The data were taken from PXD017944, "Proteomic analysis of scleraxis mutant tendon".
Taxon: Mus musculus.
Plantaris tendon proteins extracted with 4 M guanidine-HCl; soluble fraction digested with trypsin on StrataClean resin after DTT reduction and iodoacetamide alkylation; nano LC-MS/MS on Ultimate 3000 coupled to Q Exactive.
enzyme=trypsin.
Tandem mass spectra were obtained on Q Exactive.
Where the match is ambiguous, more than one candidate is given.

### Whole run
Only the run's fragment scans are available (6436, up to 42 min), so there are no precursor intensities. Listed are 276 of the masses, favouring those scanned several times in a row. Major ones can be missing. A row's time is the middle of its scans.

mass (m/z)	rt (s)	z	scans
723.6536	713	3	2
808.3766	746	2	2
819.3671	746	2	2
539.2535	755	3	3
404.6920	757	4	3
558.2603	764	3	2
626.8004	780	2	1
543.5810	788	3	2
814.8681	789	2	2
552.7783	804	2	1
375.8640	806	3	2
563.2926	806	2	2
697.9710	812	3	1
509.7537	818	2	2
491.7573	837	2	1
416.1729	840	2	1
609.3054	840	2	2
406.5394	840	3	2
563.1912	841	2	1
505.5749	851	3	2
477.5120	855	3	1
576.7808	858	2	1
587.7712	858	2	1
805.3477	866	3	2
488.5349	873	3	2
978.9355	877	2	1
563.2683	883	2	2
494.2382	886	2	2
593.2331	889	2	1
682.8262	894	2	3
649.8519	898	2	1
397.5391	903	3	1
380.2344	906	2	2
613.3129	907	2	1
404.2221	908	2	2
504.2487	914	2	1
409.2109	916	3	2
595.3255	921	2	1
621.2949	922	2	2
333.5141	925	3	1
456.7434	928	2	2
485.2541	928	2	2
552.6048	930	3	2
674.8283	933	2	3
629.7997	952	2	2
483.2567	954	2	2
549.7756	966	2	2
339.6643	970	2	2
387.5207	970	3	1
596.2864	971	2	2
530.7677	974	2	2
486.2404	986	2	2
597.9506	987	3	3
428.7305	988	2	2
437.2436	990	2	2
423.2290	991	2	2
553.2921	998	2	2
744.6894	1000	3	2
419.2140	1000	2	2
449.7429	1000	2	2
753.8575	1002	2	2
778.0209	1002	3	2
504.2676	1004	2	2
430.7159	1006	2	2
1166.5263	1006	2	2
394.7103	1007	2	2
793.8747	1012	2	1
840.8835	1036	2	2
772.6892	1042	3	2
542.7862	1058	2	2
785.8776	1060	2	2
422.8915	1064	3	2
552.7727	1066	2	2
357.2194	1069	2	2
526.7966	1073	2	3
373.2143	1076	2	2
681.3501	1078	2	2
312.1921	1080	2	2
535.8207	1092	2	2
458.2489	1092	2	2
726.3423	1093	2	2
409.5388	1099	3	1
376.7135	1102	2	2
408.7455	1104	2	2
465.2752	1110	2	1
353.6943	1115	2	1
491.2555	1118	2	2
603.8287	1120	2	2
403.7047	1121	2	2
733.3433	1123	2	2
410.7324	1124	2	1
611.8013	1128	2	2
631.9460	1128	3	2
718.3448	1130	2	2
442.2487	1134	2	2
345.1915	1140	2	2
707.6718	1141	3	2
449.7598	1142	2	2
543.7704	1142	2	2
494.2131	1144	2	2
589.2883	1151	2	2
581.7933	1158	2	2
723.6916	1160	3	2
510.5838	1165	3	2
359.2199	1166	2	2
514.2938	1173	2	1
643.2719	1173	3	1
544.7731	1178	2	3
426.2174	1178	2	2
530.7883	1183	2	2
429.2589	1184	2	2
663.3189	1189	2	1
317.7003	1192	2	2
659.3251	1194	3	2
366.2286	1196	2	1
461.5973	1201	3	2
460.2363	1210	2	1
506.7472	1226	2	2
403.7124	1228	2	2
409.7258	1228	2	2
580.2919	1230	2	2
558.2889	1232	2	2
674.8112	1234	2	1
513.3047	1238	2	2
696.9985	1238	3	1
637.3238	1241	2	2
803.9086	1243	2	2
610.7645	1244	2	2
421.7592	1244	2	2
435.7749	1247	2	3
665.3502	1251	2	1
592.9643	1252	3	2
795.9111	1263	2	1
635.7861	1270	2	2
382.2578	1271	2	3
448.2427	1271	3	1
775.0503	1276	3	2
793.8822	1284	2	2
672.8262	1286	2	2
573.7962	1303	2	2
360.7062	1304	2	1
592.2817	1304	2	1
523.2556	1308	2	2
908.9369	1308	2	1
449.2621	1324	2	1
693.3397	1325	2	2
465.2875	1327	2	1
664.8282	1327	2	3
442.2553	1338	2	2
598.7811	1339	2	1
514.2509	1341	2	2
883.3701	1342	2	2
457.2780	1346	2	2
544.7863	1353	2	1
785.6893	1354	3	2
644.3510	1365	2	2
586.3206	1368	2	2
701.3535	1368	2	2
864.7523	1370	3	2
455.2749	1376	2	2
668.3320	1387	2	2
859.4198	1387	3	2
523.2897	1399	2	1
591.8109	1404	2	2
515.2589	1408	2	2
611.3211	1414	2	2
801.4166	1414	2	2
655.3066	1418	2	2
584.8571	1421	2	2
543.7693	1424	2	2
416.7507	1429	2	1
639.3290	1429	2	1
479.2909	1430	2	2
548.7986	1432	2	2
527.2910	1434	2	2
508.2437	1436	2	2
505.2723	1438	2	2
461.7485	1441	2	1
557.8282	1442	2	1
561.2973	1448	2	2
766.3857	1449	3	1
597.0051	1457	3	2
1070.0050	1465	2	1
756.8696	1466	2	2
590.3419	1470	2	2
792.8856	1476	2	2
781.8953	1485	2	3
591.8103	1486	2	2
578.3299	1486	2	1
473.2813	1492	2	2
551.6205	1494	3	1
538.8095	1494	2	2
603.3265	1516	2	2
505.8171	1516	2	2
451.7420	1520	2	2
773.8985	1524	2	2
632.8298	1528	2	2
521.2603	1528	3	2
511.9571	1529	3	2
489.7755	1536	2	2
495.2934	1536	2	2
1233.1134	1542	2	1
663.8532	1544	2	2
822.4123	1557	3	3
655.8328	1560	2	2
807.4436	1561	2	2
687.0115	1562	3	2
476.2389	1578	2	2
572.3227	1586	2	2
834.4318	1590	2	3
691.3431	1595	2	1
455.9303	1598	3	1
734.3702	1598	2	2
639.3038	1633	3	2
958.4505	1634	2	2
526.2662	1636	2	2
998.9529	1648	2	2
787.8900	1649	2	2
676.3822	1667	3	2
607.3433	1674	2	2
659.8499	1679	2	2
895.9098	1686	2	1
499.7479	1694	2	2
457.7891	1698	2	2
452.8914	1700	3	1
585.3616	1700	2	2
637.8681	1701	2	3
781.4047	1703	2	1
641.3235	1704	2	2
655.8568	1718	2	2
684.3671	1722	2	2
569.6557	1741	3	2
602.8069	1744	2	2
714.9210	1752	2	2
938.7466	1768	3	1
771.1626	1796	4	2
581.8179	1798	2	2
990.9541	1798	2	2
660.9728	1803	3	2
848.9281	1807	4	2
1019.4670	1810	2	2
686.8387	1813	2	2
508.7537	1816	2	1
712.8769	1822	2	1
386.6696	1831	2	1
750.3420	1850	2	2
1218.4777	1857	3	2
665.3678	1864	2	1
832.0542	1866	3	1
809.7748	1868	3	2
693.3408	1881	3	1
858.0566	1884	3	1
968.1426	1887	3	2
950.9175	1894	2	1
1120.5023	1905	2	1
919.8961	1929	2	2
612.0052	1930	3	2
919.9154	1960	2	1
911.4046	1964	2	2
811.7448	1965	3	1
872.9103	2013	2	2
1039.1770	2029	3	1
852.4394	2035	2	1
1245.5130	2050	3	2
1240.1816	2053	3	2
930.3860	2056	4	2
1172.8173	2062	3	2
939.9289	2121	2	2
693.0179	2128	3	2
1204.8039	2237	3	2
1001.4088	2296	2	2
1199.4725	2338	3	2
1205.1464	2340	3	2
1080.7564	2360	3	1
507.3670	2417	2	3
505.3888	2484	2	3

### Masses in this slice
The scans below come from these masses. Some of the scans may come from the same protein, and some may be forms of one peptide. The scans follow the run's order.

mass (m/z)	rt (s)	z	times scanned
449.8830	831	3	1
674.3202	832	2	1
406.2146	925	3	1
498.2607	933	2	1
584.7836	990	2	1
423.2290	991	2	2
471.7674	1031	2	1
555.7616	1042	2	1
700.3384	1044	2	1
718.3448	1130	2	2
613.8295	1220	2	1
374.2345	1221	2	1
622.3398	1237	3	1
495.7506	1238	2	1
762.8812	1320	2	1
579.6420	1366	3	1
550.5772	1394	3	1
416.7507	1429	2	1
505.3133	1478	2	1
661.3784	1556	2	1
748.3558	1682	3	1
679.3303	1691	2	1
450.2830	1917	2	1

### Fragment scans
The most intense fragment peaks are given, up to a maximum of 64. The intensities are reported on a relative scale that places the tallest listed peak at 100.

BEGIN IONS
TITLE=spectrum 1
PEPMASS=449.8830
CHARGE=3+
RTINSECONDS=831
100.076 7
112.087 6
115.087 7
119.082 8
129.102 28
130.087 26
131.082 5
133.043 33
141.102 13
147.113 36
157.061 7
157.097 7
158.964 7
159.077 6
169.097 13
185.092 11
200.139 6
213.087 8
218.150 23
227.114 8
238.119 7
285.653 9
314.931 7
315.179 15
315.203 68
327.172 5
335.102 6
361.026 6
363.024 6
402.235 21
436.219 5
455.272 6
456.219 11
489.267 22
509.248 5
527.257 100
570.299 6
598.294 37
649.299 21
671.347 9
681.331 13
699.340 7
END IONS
Peaks accounted for:
- 112.087: immonium R-NH3
- 129.102: y1-H2O+
- 130.087: y1-NH3+
- 131.082: a2+
- 133.043: immonium C(cam)
- 141.102: PA-CO internal
- 147.113: y1+
- 157.097: SP-CO internal
- 159.077: b2+
- 169.097: PA internal
- 185.092: SP internal
- 200.139: y2-H2O+
- 213.087: PD internal
- 218.150: y2+
- 315.179: b3+
- 315.203: y3+
- 335.102: C[Carbamidomethyl]SS internal
- 402.235: y4+
- 456.219: SRPD internal
- 489.267: y5+
- 509.248: b5-H2O+
- 527.257: b5+
- 570.299: a6+
- 598.294: b6+
- 649.299: y6+
- 671.347: a7+
- 681.331: b7-H2O+
- 699.340: b7+
Plausible peptides:
1. ASRPDATC[Carbamidomethyl]SSPAK (0.99)

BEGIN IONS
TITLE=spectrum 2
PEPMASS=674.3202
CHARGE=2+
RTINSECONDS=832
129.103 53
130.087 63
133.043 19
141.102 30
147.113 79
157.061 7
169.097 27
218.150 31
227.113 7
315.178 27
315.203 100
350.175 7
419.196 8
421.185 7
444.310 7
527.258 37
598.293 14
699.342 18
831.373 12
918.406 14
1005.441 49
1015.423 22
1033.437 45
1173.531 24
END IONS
The same neutral mass as scan 1, at another charge and at about the same time. Shared peaks include that scan's b3+, b5+, b6+, b7+, y1+, y2+ and y3+.
Peaks accounted for:
- 129.103: y1-H2O+
- 130.087: y1-NH3+
- 133.043: immonium C(cam)
- 141.102: PA-CO internal
- 147.113: y1+
- 169.097: PA internal
- 218.150: y2+
- 315.178: b3+
- 315.203: y3+
- 350.175: b7++
- 421.185: b8-H2O++
- 527.258: b5+
- 598.293: b6+
- 699.342: b7+
- 918.406: y9-H2O+
- 1005.441: a10+
- 1015.423: b10-H2O+
- 1033.437: b10+
Plausible peptides:
1. ASRPDATC[Carbamidomethyl]SSPAK (0.99)

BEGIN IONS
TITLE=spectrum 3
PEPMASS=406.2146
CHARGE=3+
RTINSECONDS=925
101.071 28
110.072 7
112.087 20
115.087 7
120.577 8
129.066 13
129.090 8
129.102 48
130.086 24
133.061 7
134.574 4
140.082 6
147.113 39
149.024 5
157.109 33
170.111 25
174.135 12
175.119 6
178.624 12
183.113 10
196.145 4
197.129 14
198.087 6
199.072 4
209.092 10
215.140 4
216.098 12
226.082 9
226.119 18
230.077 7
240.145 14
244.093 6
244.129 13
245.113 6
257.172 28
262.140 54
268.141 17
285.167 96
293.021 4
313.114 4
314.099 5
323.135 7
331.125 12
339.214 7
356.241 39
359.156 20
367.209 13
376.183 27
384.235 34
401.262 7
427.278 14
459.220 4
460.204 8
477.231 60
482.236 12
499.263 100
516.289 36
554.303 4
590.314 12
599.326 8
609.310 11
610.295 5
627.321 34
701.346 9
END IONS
Peaks accounted for:
- 101.071: immonium Q
- 112.087: immonium R-NH3
- 129.102: y1-H2O+
- 130.086: y1-NH3+
- 134.574: b2-NH3++
- 147.113: y1+
- 197.129: LT-H2O internal
- 198.087: TN-H2O internal
- 215.140: LT internal
- 216.098: TN internal
- 230.077: ND internal
- 244.093: DQ internal
- 244.129: y2-H2O+
- 245.113: y2-NH3+
- 257.172: a2+
- 262.140: y2+
- 268.141: b2-NH3+
- 285.167: b2+
- 313.114: TND-H2O internal
- 331.125: TND internal
- 356.241: a3+
- 359.156: y3-NH3+
- 367.209: b3-NH3+
- 376.183: y3+
- 384.235: b3+
- 459.220: y4-H2O+
- 460.204: y4-NH3+
- 477.231: y4+
- 482.236: b4-NH3+
- 499.263: b4+
- 590.314: y5+
- 599.326: a5+
- 609.310: b5-H2O+
- 610.295: b5-NH3+
- 627.321: b5+
- 701.346: y6-NH3+
Plausible peptides:
1. RQVDQLTNDK (0.99)

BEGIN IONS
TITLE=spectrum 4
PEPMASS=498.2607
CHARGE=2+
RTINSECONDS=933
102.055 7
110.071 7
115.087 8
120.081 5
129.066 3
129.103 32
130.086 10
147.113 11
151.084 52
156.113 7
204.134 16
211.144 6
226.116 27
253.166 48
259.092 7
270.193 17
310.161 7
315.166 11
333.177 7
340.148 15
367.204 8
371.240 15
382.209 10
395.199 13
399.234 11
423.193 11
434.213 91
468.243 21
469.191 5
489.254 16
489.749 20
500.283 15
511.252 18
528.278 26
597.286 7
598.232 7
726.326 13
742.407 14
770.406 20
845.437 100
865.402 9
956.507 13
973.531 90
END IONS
Peaks accounted for:
- 102.055: immonium E
- 129.103: y1-H2O+
- 130.086: y1-NH3+
- 147.113: y1+
- 204.134: y2+
- 253.166: b2-NH3+
- 270.193: b2+
- 371.240: a3+
- 382.209: b3-NH3+
- 399.234: b3+
- 468.243: y4+
- 489.254: precursor-H2O++
- 489.749: precursor-NH3++
- 500.283: a4+
- 511.252: b4-NH3+
- 528.278: b4+
- 597.286: y5+
- 726.326: y6+
- 865.402: y7-NH3+
Plausible peptides:
1. LREEIEGK + a sodium ion in place of a proton (+21.982 Da) (site open) (0.90)

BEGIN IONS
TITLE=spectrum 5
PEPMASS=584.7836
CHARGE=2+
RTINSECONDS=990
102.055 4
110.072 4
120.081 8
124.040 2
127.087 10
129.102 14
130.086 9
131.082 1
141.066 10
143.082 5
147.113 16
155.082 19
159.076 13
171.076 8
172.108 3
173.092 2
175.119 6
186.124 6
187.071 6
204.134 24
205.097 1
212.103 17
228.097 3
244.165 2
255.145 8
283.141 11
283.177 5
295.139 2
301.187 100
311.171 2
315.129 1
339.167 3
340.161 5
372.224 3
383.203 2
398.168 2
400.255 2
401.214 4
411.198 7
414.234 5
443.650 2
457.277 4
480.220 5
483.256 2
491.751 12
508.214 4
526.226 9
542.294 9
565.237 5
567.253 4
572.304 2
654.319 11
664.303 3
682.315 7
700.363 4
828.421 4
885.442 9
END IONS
Peaks accounted for:
- 102.055: immonium E
- 127.087: PG-CO internal
- 129.102: y1-H2O+
- 130.086: y1-NH3+
- 147.113: y1+
- 155.082: PG internal
- 159.076: a2+
- 186.124: y2-H2O+
- 187.071: b2+
- 204.134: y2+
- 212.103: PGG internal
- 283.141: PGGA internal
- 283.177: y3-H2O+
- 301.187: y3+
- 311.171: GVPG internal
- 315.129: AGAD internal
- 340.161: PGGAG internal
- 398.168: b5+
- 400.255: y4+
- 411.198: PGGAGA internal
- 457.277: y5+
- 491.751: y12++
- 508.214: b7-H2O+
- 526.226: b7+
- 572.304: y6+
- 700.363: y8+
- 828.421: y10+
- 885.442: y11+
Plausible peptides:
1. GEPGGAGADGVPGK (0.99)

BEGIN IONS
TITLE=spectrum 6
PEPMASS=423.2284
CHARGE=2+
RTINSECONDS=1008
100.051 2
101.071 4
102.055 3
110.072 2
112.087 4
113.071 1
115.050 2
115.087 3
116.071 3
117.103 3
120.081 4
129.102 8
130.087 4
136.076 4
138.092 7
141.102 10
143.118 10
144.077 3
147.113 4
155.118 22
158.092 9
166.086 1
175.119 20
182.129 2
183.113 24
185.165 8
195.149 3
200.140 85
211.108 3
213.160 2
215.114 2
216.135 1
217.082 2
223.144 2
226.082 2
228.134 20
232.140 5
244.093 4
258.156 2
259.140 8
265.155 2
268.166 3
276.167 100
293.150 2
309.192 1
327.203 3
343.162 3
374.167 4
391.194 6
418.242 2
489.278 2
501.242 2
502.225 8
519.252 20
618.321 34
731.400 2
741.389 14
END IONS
Peaks accounted for:
- 101.071: immonium Q
- 112.087: immonium R-NH3
- 158.092: y1-NH3+
- 175.119: y1+
- 185.165: LV-CO internal
- 200.140: a2+
- 211.108: b2-NH3+
- 213.160: LV internal
- 217.082: DT internal
- 228.134: b2+
- 244.093: QD internal
- 258.156: y2-H2O+
- 259.140: y2-NH3+
- 276.167: y2+
- 309.192: b3-H2O+
- 327.203: b3+
- 343.162: VQD internal
- 374.167: y3-NH3+
- 391.194: y3+
- 501.242: y4-H2O+
- 502.225: y4-NH3+
- 519.252: y4+
- 618.321: y5+
- 731.400: y6+
Plausible peptides:
1. NLVQDTR (0.99)

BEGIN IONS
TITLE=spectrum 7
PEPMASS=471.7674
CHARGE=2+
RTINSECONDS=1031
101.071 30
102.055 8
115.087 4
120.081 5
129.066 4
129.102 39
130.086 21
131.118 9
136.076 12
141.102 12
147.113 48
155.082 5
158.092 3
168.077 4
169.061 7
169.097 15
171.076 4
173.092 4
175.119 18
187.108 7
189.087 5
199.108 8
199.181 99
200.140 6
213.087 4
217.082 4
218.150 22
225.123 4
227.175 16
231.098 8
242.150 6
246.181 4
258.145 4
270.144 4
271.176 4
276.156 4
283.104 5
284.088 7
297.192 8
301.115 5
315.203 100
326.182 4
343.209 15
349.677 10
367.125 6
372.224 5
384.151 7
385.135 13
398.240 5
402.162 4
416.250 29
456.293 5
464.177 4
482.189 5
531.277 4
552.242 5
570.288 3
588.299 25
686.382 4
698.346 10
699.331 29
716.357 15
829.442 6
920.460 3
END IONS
Peaks accounted for:
- 101.071: immonium Q
- 129.102: y1-H2O+
- 130.086: y1-NH3+
- 141.102: PA-CO internal
- 147.113: y1+
- 169.097: PA internal
- 189.087: DT-CO internal
- 199.108: TP internal
- 199.181: a2+
- 200.140: y2-H2O+
- 217.082: DT internal
- 218.150: y2+
- 227.175: b2+
- 242.150: LQ internal
- 270.144: TPA internal
- 297.192: y3-H2O+
- 301.115: QGD internal
- 315.203: y3+
- 349.677: y7-H2O++
- 398.240: y4-H2O+
- 402.162: QGDT internal
- 416.250: y4+
- 531.277: y5+
- 570.288: y6-H2O+
- 588.299: y6+
- 698.346: y7-H2O+
- 699.331: y7-NH3+
- 716.357: y7+
- 829.442: y8+
Plausible peptides:
1. LLQGDTPAK (0.99)

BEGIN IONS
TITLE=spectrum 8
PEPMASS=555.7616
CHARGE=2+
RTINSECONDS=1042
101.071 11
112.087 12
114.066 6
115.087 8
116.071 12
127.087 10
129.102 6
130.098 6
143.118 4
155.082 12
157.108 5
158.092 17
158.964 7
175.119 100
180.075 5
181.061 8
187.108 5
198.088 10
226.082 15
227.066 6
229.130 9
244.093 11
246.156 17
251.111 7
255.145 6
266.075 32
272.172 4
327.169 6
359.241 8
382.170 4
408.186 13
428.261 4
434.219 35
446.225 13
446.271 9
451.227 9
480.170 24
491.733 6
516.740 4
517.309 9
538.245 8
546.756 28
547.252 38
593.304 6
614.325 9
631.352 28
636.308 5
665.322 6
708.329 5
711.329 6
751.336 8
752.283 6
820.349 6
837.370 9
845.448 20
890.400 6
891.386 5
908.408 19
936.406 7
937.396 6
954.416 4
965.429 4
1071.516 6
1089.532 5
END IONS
Peaks accounted for:
- 101.071: a1+
- 112.087: immonium R-NH3
- 157.108: y1-H2O+
- 158.092: y1-NH3+
- 175.119: y1+
- 229.130: y2-NH3+
- 246.156: y2+
- 266.075: b2+
- 359.241: y3+
- 428.261: y4-H2O+
- 446.271: y4+
- 480.170: b4+
- 491.733: y9++
- 517.309: y5+
- 546.756: precursor-H2O++
- 547.252: precursor-NH3++
- 614.325: y6-NH3+
- 631.352: y6+
- 752.283: b7+
- 845.448: y8+
- 908.408: a9+
- 936.406: b9+
- 965.429: y9-NH3+
Plausible peptides:
1. QDVDNASLAR with a sodium ion in place of a proton (+21.982 Da); the site is not settled (0.90)

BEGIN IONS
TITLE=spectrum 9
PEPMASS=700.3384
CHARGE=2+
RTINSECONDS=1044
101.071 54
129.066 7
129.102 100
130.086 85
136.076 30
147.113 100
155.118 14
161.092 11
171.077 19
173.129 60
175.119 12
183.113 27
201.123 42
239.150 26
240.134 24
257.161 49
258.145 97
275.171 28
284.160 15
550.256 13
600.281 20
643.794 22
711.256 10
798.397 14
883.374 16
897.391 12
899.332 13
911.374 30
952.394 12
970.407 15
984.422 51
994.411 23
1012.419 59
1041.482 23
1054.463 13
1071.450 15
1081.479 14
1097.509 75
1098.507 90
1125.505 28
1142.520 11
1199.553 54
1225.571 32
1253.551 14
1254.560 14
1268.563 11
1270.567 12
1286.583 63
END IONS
Peaks accounted for:
- 101.071: immonium Q
- 129.102: y1-H2O+
- 130.086: y1-NH3+
- 147.113: y1+
- 173.129: a2+
- 183.113: b2-H2O+
- 201.123: b2+
- 257.161: y2-H2O+
- 258.145: y2-NH3+
- 275.171: y2+
- 284.160: b3-H2O+
- 600.281: y12++
- 643.794: y13++
- 798.397: y7+
- 883.374: a10+
- 911.374: b10+
- 984.422: a11+
- 994.411: b11-H2O+
- 1012.419: b11+
- 1041.482: y10+
- 1081.479: y11-NH3+
- 1097.509: a12+
- 1098.507: y11+
- 1125.505: b12+
- 1199.553: y12+
- 1225.571: a13+
- 1253.551: b13+
- 1254.560: b13+ isotope
- 1268.563: y13-H2O+
- 1286.583: y13+
Plausible peptides:
1. ISTGGGETGETLQK + a sodium ion in place of a proton (+21.982 Da) (site open) (0.90)

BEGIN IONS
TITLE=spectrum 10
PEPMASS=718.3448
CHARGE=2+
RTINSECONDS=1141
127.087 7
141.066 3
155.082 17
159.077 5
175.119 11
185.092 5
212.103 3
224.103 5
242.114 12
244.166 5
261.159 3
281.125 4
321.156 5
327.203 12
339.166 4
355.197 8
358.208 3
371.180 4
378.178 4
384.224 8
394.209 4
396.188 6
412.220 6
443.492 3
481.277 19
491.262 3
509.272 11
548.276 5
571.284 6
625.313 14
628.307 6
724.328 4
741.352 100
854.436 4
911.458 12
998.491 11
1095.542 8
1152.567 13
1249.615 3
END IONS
Peaks accounted for: none
Plausible peptides: none found

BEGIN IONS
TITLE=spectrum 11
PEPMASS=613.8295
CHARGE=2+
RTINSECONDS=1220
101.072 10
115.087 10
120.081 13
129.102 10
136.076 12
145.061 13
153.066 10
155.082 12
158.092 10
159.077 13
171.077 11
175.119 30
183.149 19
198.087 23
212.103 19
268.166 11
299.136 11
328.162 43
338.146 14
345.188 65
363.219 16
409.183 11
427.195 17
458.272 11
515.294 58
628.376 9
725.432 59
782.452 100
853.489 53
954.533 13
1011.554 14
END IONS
Peaks accounted for: none
Plausible peptides: none found

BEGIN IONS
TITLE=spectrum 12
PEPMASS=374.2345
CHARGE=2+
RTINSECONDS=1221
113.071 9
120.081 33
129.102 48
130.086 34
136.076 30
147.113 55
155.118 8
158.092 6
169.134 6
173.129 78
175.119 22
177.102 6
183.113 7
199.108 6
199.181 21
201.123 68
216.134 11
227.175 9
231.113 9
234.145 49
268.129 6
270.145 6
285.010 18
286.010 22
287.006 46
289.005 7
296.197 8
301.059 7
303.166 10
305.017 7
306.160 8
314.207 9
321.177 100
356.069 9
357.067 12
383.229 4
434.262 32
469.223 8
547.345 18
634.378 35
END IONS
Peaks accounted for:
- 129.102: y1-H2O+
- 130.086: y1-NH3+
- 147.113: y1+
- 173.129: a2+
- 183.113: b2-H2O+
- 199.181: LI-CO internal
- 201.123: b2+
- 216.134: y2-H2O+
- 227.175: LI internal
- 234.145: y2+
- 296.197: b3-H2O+
- 303.166: y3-H2O+
- 314.207: b3+
- 321.177: y3+
- 434.262: y4+
- 547.345: y5+
- 634.378: y6+
Plausible peptides:
1. ISLISSK (0.99)

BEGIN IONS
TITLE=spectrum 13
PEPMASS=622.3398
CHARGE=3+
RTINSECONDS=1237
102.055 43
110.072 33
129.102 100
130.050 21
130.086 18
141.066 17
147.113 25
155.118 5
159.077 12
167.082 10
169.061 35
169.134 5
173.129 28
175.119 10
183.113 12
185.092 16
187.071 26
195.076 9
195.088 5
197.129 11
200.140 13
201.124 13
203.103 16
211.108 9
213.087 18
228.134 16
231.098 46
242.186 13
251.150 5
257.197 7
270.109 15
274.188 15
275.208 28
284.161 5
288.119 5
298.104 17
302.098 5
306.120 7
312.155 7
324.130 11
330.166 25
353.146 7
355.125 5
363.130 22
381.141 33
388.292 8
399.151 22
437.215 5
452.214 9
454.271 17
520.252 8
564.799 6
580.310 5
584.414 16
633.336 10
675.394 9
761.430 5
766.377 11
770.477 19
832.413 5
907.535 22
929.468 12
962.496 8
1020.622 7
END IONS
Peaks accounted for:
- 102.055: a1+
- 110.072: immonium H
- 129.102: y1-H2O+
- 130.086: y1-NH3+
- 147.113: y1+
- 159.077: a2+
- 169.061: b2-H2O+
- 187.071: b2+
- 257.197: y2-H2O+
- 275.208: y2+
- 288.119: a3+
- 298.104: b3-H2O+
- 306.120: HGE-H2O internal
- 312.155: ETV-H2O internal
- 324.130: HGE internal
- 330.166: ETV internal
- 388.292: y3+
- 399.151: b4-H2O+
- 437.215: IHGE internal
- 454.271: y8++
- 584.414: y5+
- 675.394: y12++
- 770.477: y7+
- 907.535: y8+
- 1020.622: y9+
Plausible peptides:
1. EGETVTEVIHGEPVIKK (0.99)

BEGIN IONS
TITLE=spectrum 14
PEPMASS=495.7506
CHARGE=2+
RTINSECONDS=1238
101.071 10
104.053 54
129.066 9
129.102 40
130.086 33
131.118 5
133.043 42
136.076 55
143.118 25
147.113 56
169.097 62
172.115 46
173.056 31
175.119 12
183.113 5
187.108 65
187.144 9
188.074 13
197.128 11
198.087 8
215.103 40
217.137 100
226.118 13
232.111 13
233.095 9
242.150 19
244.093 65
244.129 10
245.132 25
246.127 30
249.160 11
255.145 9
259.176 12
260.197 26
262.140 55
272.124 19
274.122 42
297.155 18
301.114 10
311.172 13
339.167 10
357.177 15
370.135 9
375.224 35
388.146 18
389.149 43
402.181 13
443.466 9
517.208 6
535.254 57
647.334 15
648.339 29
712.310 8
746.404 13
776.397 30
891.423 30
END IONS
Peaks accounted for:
- 129.102: y1-H2O+
- 130.086: y1-NH3+
- 133.043: immonium C(cam)
- 147.113: y1+
- 187.108: a2+
- 215.103: b2+
- 242.150: GAL internal
- 244.093: DGA internal
- 244.129: a3+
- 262.140: y2+
- 272.124: b3+
- 357.177: DGAL internal
- 375.224: y3+
- 389.149: C[Carbamidomethyl]LD internal
- 402.181: GALC[Carbamidomethyl] internal
- 535.254: y4+
- 648.339: y5+
- 776.397: y7+
- 891.423: y8+
Plausible peptides:
1. VDGALC[Carbamidomethyl]LDK (0.99)

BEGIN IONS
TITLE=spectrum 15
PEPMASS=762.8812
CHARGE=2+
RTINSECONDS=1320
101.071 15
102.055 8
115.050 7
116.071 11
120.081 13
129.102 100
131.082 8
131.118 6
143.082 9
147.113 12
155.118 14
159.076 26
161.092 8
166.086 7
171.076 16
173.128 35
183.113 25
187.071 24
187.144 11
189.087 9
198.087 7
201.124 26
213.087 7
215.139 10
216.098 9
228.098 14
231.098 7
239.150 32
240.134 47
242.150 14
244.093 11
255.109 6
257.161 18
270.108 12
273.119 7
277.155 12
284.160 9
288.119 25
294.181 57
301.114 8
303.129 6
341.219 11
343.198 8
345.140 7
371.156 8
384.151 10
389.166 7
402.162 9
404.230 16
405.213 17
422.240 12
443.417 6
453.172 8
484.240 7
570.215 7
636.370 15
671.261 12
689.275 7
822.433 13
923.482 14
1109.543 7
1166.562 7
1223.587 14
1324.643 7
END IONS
Against scan 9, the neutral mass is about 125.09 Da heavier. Recurring here: that scan's b2+. Moved by the same mass: that scan's y7+ to 923.482 (y8+ here), y10+ to 1166.562 (y11+ here), y11+ to 1223.587 (y12+ here), y12+ to 1324.643 (y13+ here).
Peaks accounted for:
- 101.071: immonium Q
- 102.055: immonium E
- 120.081: immonium F
- 166.086: y1+
- 173.128: a2+
- 183.113: b2-H2O+
- 198.087: TGG-H2O internal
- 201.124: b2+
- 216.098: TGG internal
- 244.093: GGE internal
- 270.108: GET-H2O internal
- 273.119: TGGG internal
- 277.155: y2-NH3+
- 284.160: b3-H2O+
- 288.119: GET internal
- 294.181: y2+
- 301.114: GGGE internal
- 303.129: STGG internal
- 343.198: TLQ internal
- 345.140: GGET internal
- 389.166: TGET internal
- 404.230: y3-H2O+
- 405.213: y3-NH3+
- 422.240: y3+
- 636.370: y5+
- 822.433: y7+
- 923.482: y8+
- 1109.543: y10+
- 1166.562: y11+
- 1223.587: y12+
- 1324.643: y13+
Plausible peptides:
1. ISTGGGETGETLQKF (0.99)

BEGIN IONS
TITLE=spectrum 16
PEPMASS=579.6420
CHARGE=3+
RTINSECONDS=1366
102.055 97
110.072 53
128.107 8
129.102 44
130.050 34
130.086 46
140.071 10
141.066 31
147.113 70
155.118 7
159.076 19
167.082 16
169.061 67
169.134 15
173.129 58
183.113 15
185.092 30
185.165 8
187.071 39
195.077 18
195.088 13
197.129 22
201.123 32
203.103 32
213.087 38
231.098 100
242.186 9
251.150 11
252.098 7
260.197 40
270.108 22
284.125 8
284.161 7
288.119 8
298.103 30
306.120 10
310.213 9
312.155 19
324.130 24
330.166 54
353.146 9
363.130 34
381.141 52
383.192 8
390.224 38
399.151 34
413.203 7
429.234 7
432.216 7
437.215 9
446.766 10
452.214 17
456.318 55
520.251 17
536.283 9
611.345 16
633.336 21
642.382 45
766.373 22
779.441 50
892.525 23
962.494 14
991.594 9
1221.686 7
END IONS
Against scan 13, the neutral mass is about 128.09 Da lighter. Shared peaks include that scan's b2+ and y1+. Moved by the same mass, divided by the ion's charge: that scan's y3+ to 260.197 (y2+ here), y5+ to 456.318 (y4+ here), y7+ to 642.382 (y6+ here), y8+ to 779.441 (y7+ here), y8++ to 390.224 (y7++ here).
Peaks accounted for:
- 102.055: a1+
- 110.072: immonium H
- 129.102: y1-H2O+
- 130.086: y1-NH3+
- 147.113: y1+
- 159.076: a2+
- 169.061: b2-H2O+
- 169.134: PV-CO internal
- 173.129: TV-CO internal
- 183.113: TV-H2O internal
- 187.071: b2+
- 195.088: HG internal
- 197.129: PV internal
- 201.123: TV internal
- 203.103: ET-CO internal
- 213.087: ET-H2O internal
- 231.098: ET internal
- 242.186: y2-H2O+
- 251.150: IH internal
- 260.197: y2+
- 284.125: GEP internal
- 288.119: a3+
- 298.103: b3-H2O+
- 306.120: HGE-H2O internal
- 310.213: PVI internal
- 312.155: ETV-H2O internal
- 324.130: HGE internal
- 330.166: ETV internal
- 383.192: GEPV internal
- 390.224: y7++
- 399.151: b4-H2O+
- 429.234: VTEV internal
- 437.215: IHGE internal
- 446.766: y8++
- 456.318: y4+
- 611.345: y11++
- 642.382: y6+
- 779.441: y7+
- 892.525: y8+
- 991.594: y9+
- 1221.686: y11+
Plausible peptides:
1. EGETVTEVIHGEPVIK (0.99)

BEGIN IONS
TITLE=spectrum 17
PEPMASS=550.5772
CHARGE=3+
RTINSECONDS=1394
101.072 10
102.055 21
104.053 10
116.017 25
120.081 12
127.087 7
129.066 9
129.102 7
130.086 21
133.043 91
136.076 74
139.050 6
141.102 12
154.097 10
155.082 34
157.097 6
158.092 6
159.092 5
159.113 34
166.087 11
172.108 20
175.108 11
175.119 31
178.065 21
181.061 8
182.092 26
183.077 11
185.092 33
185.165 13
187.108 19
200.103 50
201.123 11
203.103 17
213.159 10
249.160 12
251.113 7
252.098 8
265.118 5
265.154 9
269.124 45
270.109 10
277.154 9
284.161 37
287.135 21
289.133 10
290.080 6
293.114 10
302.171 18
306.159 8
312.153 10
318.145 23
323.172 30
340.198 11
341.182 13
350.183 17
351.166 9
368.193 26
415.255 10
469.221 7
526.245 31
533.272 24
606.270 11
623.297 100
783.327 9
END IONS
Peaks accounted for:
- 102.055: immonium E
- 104.053: immonium M
- 133.043: immonium C(cam)
- 136.076: immonium Y
- 158.092: y1-NH3+
- 175.108: a2+
- 175.119: y1+
- 185.092: b2-H2O+
- 203.103: b2+
- 284.161: b3-H2O+
- 289.133: y2-NH3+
- 302.171: b3+
- 306.159: y2+
- 312.153: y5++
- 318.145: PGY internal
- 415.255: b4+
- 469.221: y3+
- 526.245: y4+
- 606.270: y5-NH3+
- 623.297: y5+
- 783.327: y6+
Plausible peptides:
1. TTVLYEC[Carbamidomethyl]C[Carbamidomethyl]PGYMR (0.99)

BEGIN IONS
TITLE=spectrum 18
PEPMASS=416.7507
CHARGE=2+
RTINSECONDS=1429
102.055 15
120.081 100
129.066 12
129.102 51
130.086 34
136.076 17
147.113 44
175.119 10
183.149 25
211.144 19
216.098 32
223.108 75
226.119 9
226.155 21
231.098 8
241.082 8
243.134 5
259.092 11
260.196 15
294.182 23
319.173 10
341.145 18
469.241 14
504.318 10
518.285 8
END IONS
Peaks accounted for:
- 120.081: immonium F
- 129.102: y1-H2O+
- 130.086: y1-NH3+
- 147.113: y1+
- 183.149: LP-CO internal
- 211.144: LP internal
- 216.098: b2+
- 294.182: y2+
- 504.318: y4+
Plausible peptides:
1. TNLPIFK (0.70)

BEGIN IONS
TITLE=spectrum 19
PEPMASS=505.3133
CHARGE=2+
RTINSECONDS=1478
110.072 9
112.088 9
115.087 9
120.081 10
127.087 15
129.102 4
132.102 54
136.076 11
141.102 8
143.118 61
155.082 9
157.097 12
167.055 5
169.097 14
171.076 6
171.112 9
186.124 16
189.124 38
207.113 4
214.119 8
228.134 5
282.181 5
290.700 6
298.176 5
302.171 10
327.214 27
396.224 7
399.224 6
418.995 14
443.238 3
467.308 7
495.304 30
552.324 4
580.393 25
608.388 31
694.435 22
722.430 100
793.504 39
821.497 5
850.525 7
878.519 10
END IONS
Peaks accounted for:
- 112.088: immonium R-NH3
- 129.102: VG-CO internal
- 132.102: y1+
- 141.102: PA-CO internal
- 143.118: a2+
- 157.097: VG internal
- 169.097: PA internal
- 171.112: b2+
- 186.124: NV-CO internal
- 189.124: y2+
- 214.119: NV internal
- 228.134: IN internal
- 282.181: PAI internal
- 327.214: b3+
- 396.224: PAIN internal
- 467.308: a5+
- 495.304: b5+
- 580.393: a6+
- 608.388: b6+
- 694.435: a7+
- 722.430: b7+
- 793.504: a8+
- 821.497: b8+
- 850.525: a9+
- 878.519: b9+
Plausible peptides:
1. GIRPAINVGL (0.99)

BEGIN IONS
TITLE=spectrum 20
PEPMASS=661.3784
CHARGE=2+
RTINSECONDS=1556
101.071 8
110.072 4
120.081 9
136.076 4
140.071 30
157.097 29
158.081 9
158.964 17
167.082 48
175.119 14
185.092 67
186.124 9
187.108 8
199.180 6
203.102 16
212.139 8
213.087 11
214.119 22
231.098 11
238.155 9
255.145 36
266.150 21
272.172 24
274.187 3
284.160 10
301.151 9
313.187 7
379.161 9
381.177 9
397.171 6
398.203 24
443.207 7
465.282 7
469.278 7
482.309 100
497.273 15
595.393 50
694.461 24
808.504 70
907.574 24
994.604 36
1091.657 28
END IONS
Peaks accounted for:
- 157.097: PS-CO internal
- 167.082: PS-H2O internal
- 175.119: y1+
- 185.092: PS internal
- 186.124: VN-CO internal
- 187.108: SV internal
- 203.102: a2+
- 213.087: b2-H2O+
- 214.119: VN internal
- 231.098: b2+
- 255.145: y2-NH3+
- 266.150: PSV-H2O internal
- 272.172: y2+
- 284.160: PSV internal
- 301.151: SVN internal
- 313.187: VNV internal
- 397.171: b4-H2O+
- 398.203: PSVN internal
- 465.282: y4-NH3+
- 482.309: y4+
- 497.273: PSVNV internal
- 595.393: y5+
- 694.461: y6+
- 808.504: y7+
- 907.574: y8+
- 994.604: y9+
- 1091.657: y10+
Plausible peptides:
1. ETPSVNVIPLPR (0.99)

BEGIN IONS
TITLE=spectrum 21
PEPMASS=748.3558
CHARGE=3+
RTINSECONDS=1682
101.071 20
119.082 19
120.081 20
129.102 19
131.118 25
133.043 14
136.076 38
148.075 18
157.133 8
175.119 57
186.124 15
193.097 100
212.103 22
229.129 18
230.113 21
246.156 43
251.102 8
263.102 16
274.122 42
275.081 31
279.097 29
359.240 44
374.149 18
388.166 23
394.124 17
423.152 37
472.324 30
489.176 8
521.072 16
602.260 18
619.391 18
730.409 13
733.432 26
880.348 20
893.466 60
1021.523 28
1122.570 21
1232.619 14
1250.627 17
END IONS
Peaks accounted for:
- 101.071: immonium Q
- 120.081: immonium F
- 133.043: immonium C(cam)
- 136.076: immonium Y
- 175.119: y1+
- 212.103: TQ-H2O internal
- 229.129: y2-NH3+
- 230.113: TQ internal
- 246.156: y2+
- 251.102: DY-CO internal
- 274.122: b2+
- 275.081: C[Carbamidomethyl]N internal
- 279.097: DY internal
- 359.240: y3+
- 374.149: C[Carbamidomethyl]NV internal
- 388.166: b3+
- 394.124: DYD internal
- 472.324: y4+
- 489.176: C[Carbamidomethyl]NVD internal
- 602.260: b5+
- 619.391: y5+
- 733.432: y6+
- 880.348: b7+
- 893.466: y7+
- 1021.523: y8+
- 1122.570: y9+
- 1232.619: y11-H2O+
- 1250.627: y11+
Plausible peptides:
1. IC[Carbamidomethyl]NVDYDIGATQC[Carbamidomethyl]NFILAR (0.99)

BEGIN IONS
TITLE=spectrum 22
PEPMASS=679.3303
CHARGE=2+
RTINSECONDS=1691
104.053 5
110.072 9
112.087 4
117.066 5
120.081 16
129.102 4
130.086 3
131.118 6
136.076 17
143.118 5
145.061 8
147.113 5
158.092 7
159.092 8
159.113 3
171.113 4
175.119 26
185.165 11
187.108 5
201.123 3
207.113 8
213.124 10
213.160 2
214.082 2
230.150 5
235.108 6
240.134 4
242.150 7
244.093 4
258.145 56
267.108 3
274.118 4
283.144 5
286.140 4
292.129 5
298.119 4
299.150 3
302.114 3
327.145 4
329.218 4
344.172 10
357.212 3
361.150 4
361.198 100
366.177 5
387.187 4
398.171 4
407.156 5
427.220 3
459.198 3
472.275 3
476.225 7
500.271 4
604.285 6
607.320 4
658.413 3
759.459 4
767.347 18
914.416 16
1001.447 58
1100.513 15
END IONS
Peaks accounted for:
- 112.087: immonium R-NH3
- 117.066: a2+
- 120.081: immonium F
- 136.076: immonium Y
- 143.118: GL-CO internal
- 145.061: b2+
- 158.092: y1-NH3+
- 159.092: immonium W
- 159.113: VS-CO internal
- 171.113: GL internal
- 175.119: y1+
- 185.165: LV-CO internal
- 187.108: VS internal
- 207.113: SF-CO internal
- 213.160: LV internal
- 230.150: a3+
- 235.108: SF internal
- 240.134: b3-H2O+
- 244.093: QD internal
- 258.145: b3+
- 274.118: DW-CO internal
- 292.129: YQ internal
- 302.114: DW internal
- 329.218: a4+
- 344.172: y2-NH3+
- 357.212: b4+
- 361.198: y2+
- 398.171: SFY internal
- 407.156: YQD internal
- 459.198: y3-NH3+
- 476.225: y3+
- 604.285: y4+
- 767.347: y5+
- 914.416: y6+
- 1001.447: y7+
- 1100.513: y8+
Plausible peptides:
1. SGLVSFYQDWR (0.99)

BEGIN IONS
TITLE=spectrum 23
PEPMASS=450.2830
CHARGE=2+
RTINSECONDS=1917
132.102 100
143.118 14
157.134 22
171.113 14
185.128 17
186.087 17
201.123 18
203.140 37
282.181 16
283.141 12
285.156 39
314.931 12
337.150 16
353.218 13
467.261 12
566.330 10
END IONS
Peaks accounted for:
- 132.102: y1+
- 143.118: a2+
- 171.113: b2+
Plausible peptides:
1. LGLLKENL (0.90)

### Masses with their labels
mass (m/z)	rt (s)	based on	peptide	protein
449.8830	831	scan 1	ASRPDATC[Carbamidomethyl]SSPAK	Chad
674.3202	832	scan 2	ASRPDATC[Carbamidomethyl]SSPAK	Chad
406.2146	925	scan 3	RQVDQLTNDK	Vim
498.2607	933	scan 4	LREEIEGK with a sodium ion in place of a proton (+21.982 Da) (unlocalised)	Postn
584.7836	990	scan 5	GEPGGAGADGVPGK	Col3a1
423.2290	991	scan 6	NLVQDTR	Aebp1
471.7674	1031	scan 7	LLQGDTPAK	Postn
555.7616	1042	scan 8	QDVDNASLAR and a sodium ion in place of a proton (+21.982 Da), position not fixed by the fragments	Vim
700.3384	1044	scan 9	ISTGGGETGETLQK and a sodium ion in place of a proton (+21.982 Da), position not fixed by the fragments	Postn
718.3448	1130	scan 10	unknown	-
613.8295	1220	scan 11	unknown	-
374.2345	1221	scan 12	ISLISSK	Ikbip
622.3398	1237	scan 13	EGETVTEVIHGEPVIKK	Postn
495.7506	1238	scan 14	VDGALC[Carbamidomethyl]LDK	Hpx
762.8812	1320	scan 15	ISTGGGETGETLQKF	Postn
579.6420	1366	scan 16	EGETVTEVIHGEPVIK	Postn
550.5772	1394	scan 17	TTVLYEC[Carbamidomethyl]C[Carbamidomethyl]PGYMR	Postn
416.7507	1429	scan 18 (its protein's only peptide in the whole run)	TNLPIFK (uncertain)	Snx3 (or a close relative), if the peptide is right (rests on one peptide)
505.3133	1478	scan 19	GIRPAINVGL	Atp5f1a
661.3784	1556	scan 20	ETPSVNVIPLPR	Mcpt4
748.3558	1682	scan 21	IC[Carbamidomethyl]NVDYDIGATQC[Carbamidomethyl]NFILAR	Aebp1
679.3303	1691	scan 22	SGLVSFYQDWR	Angptl7
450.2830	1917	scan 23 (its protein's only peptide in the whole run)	LGLLKENL	Proser2 (rests on one peptide)

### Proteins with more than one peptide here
- Scans 3 and 8: 2 peptides of Vimentin (Vim, P20152). These scans cover residues 159-168 and 208-217 of its 466 residues.
- Scans 4, 7, 9, 13, 15, 16 and 17: 7 peptides of Periostin (Postn, Q62009). These scans cover residues 75-87, 124-131, 718-734, 767-781 and 809-817 of its 838 residues.
- Scans 6 and 21: 2 peptides of Adipocyte enhancer-binding protein 1 (Aebp1, Q640N1). These scans cover residues 646-652 and 957-975 of its 1128 residues.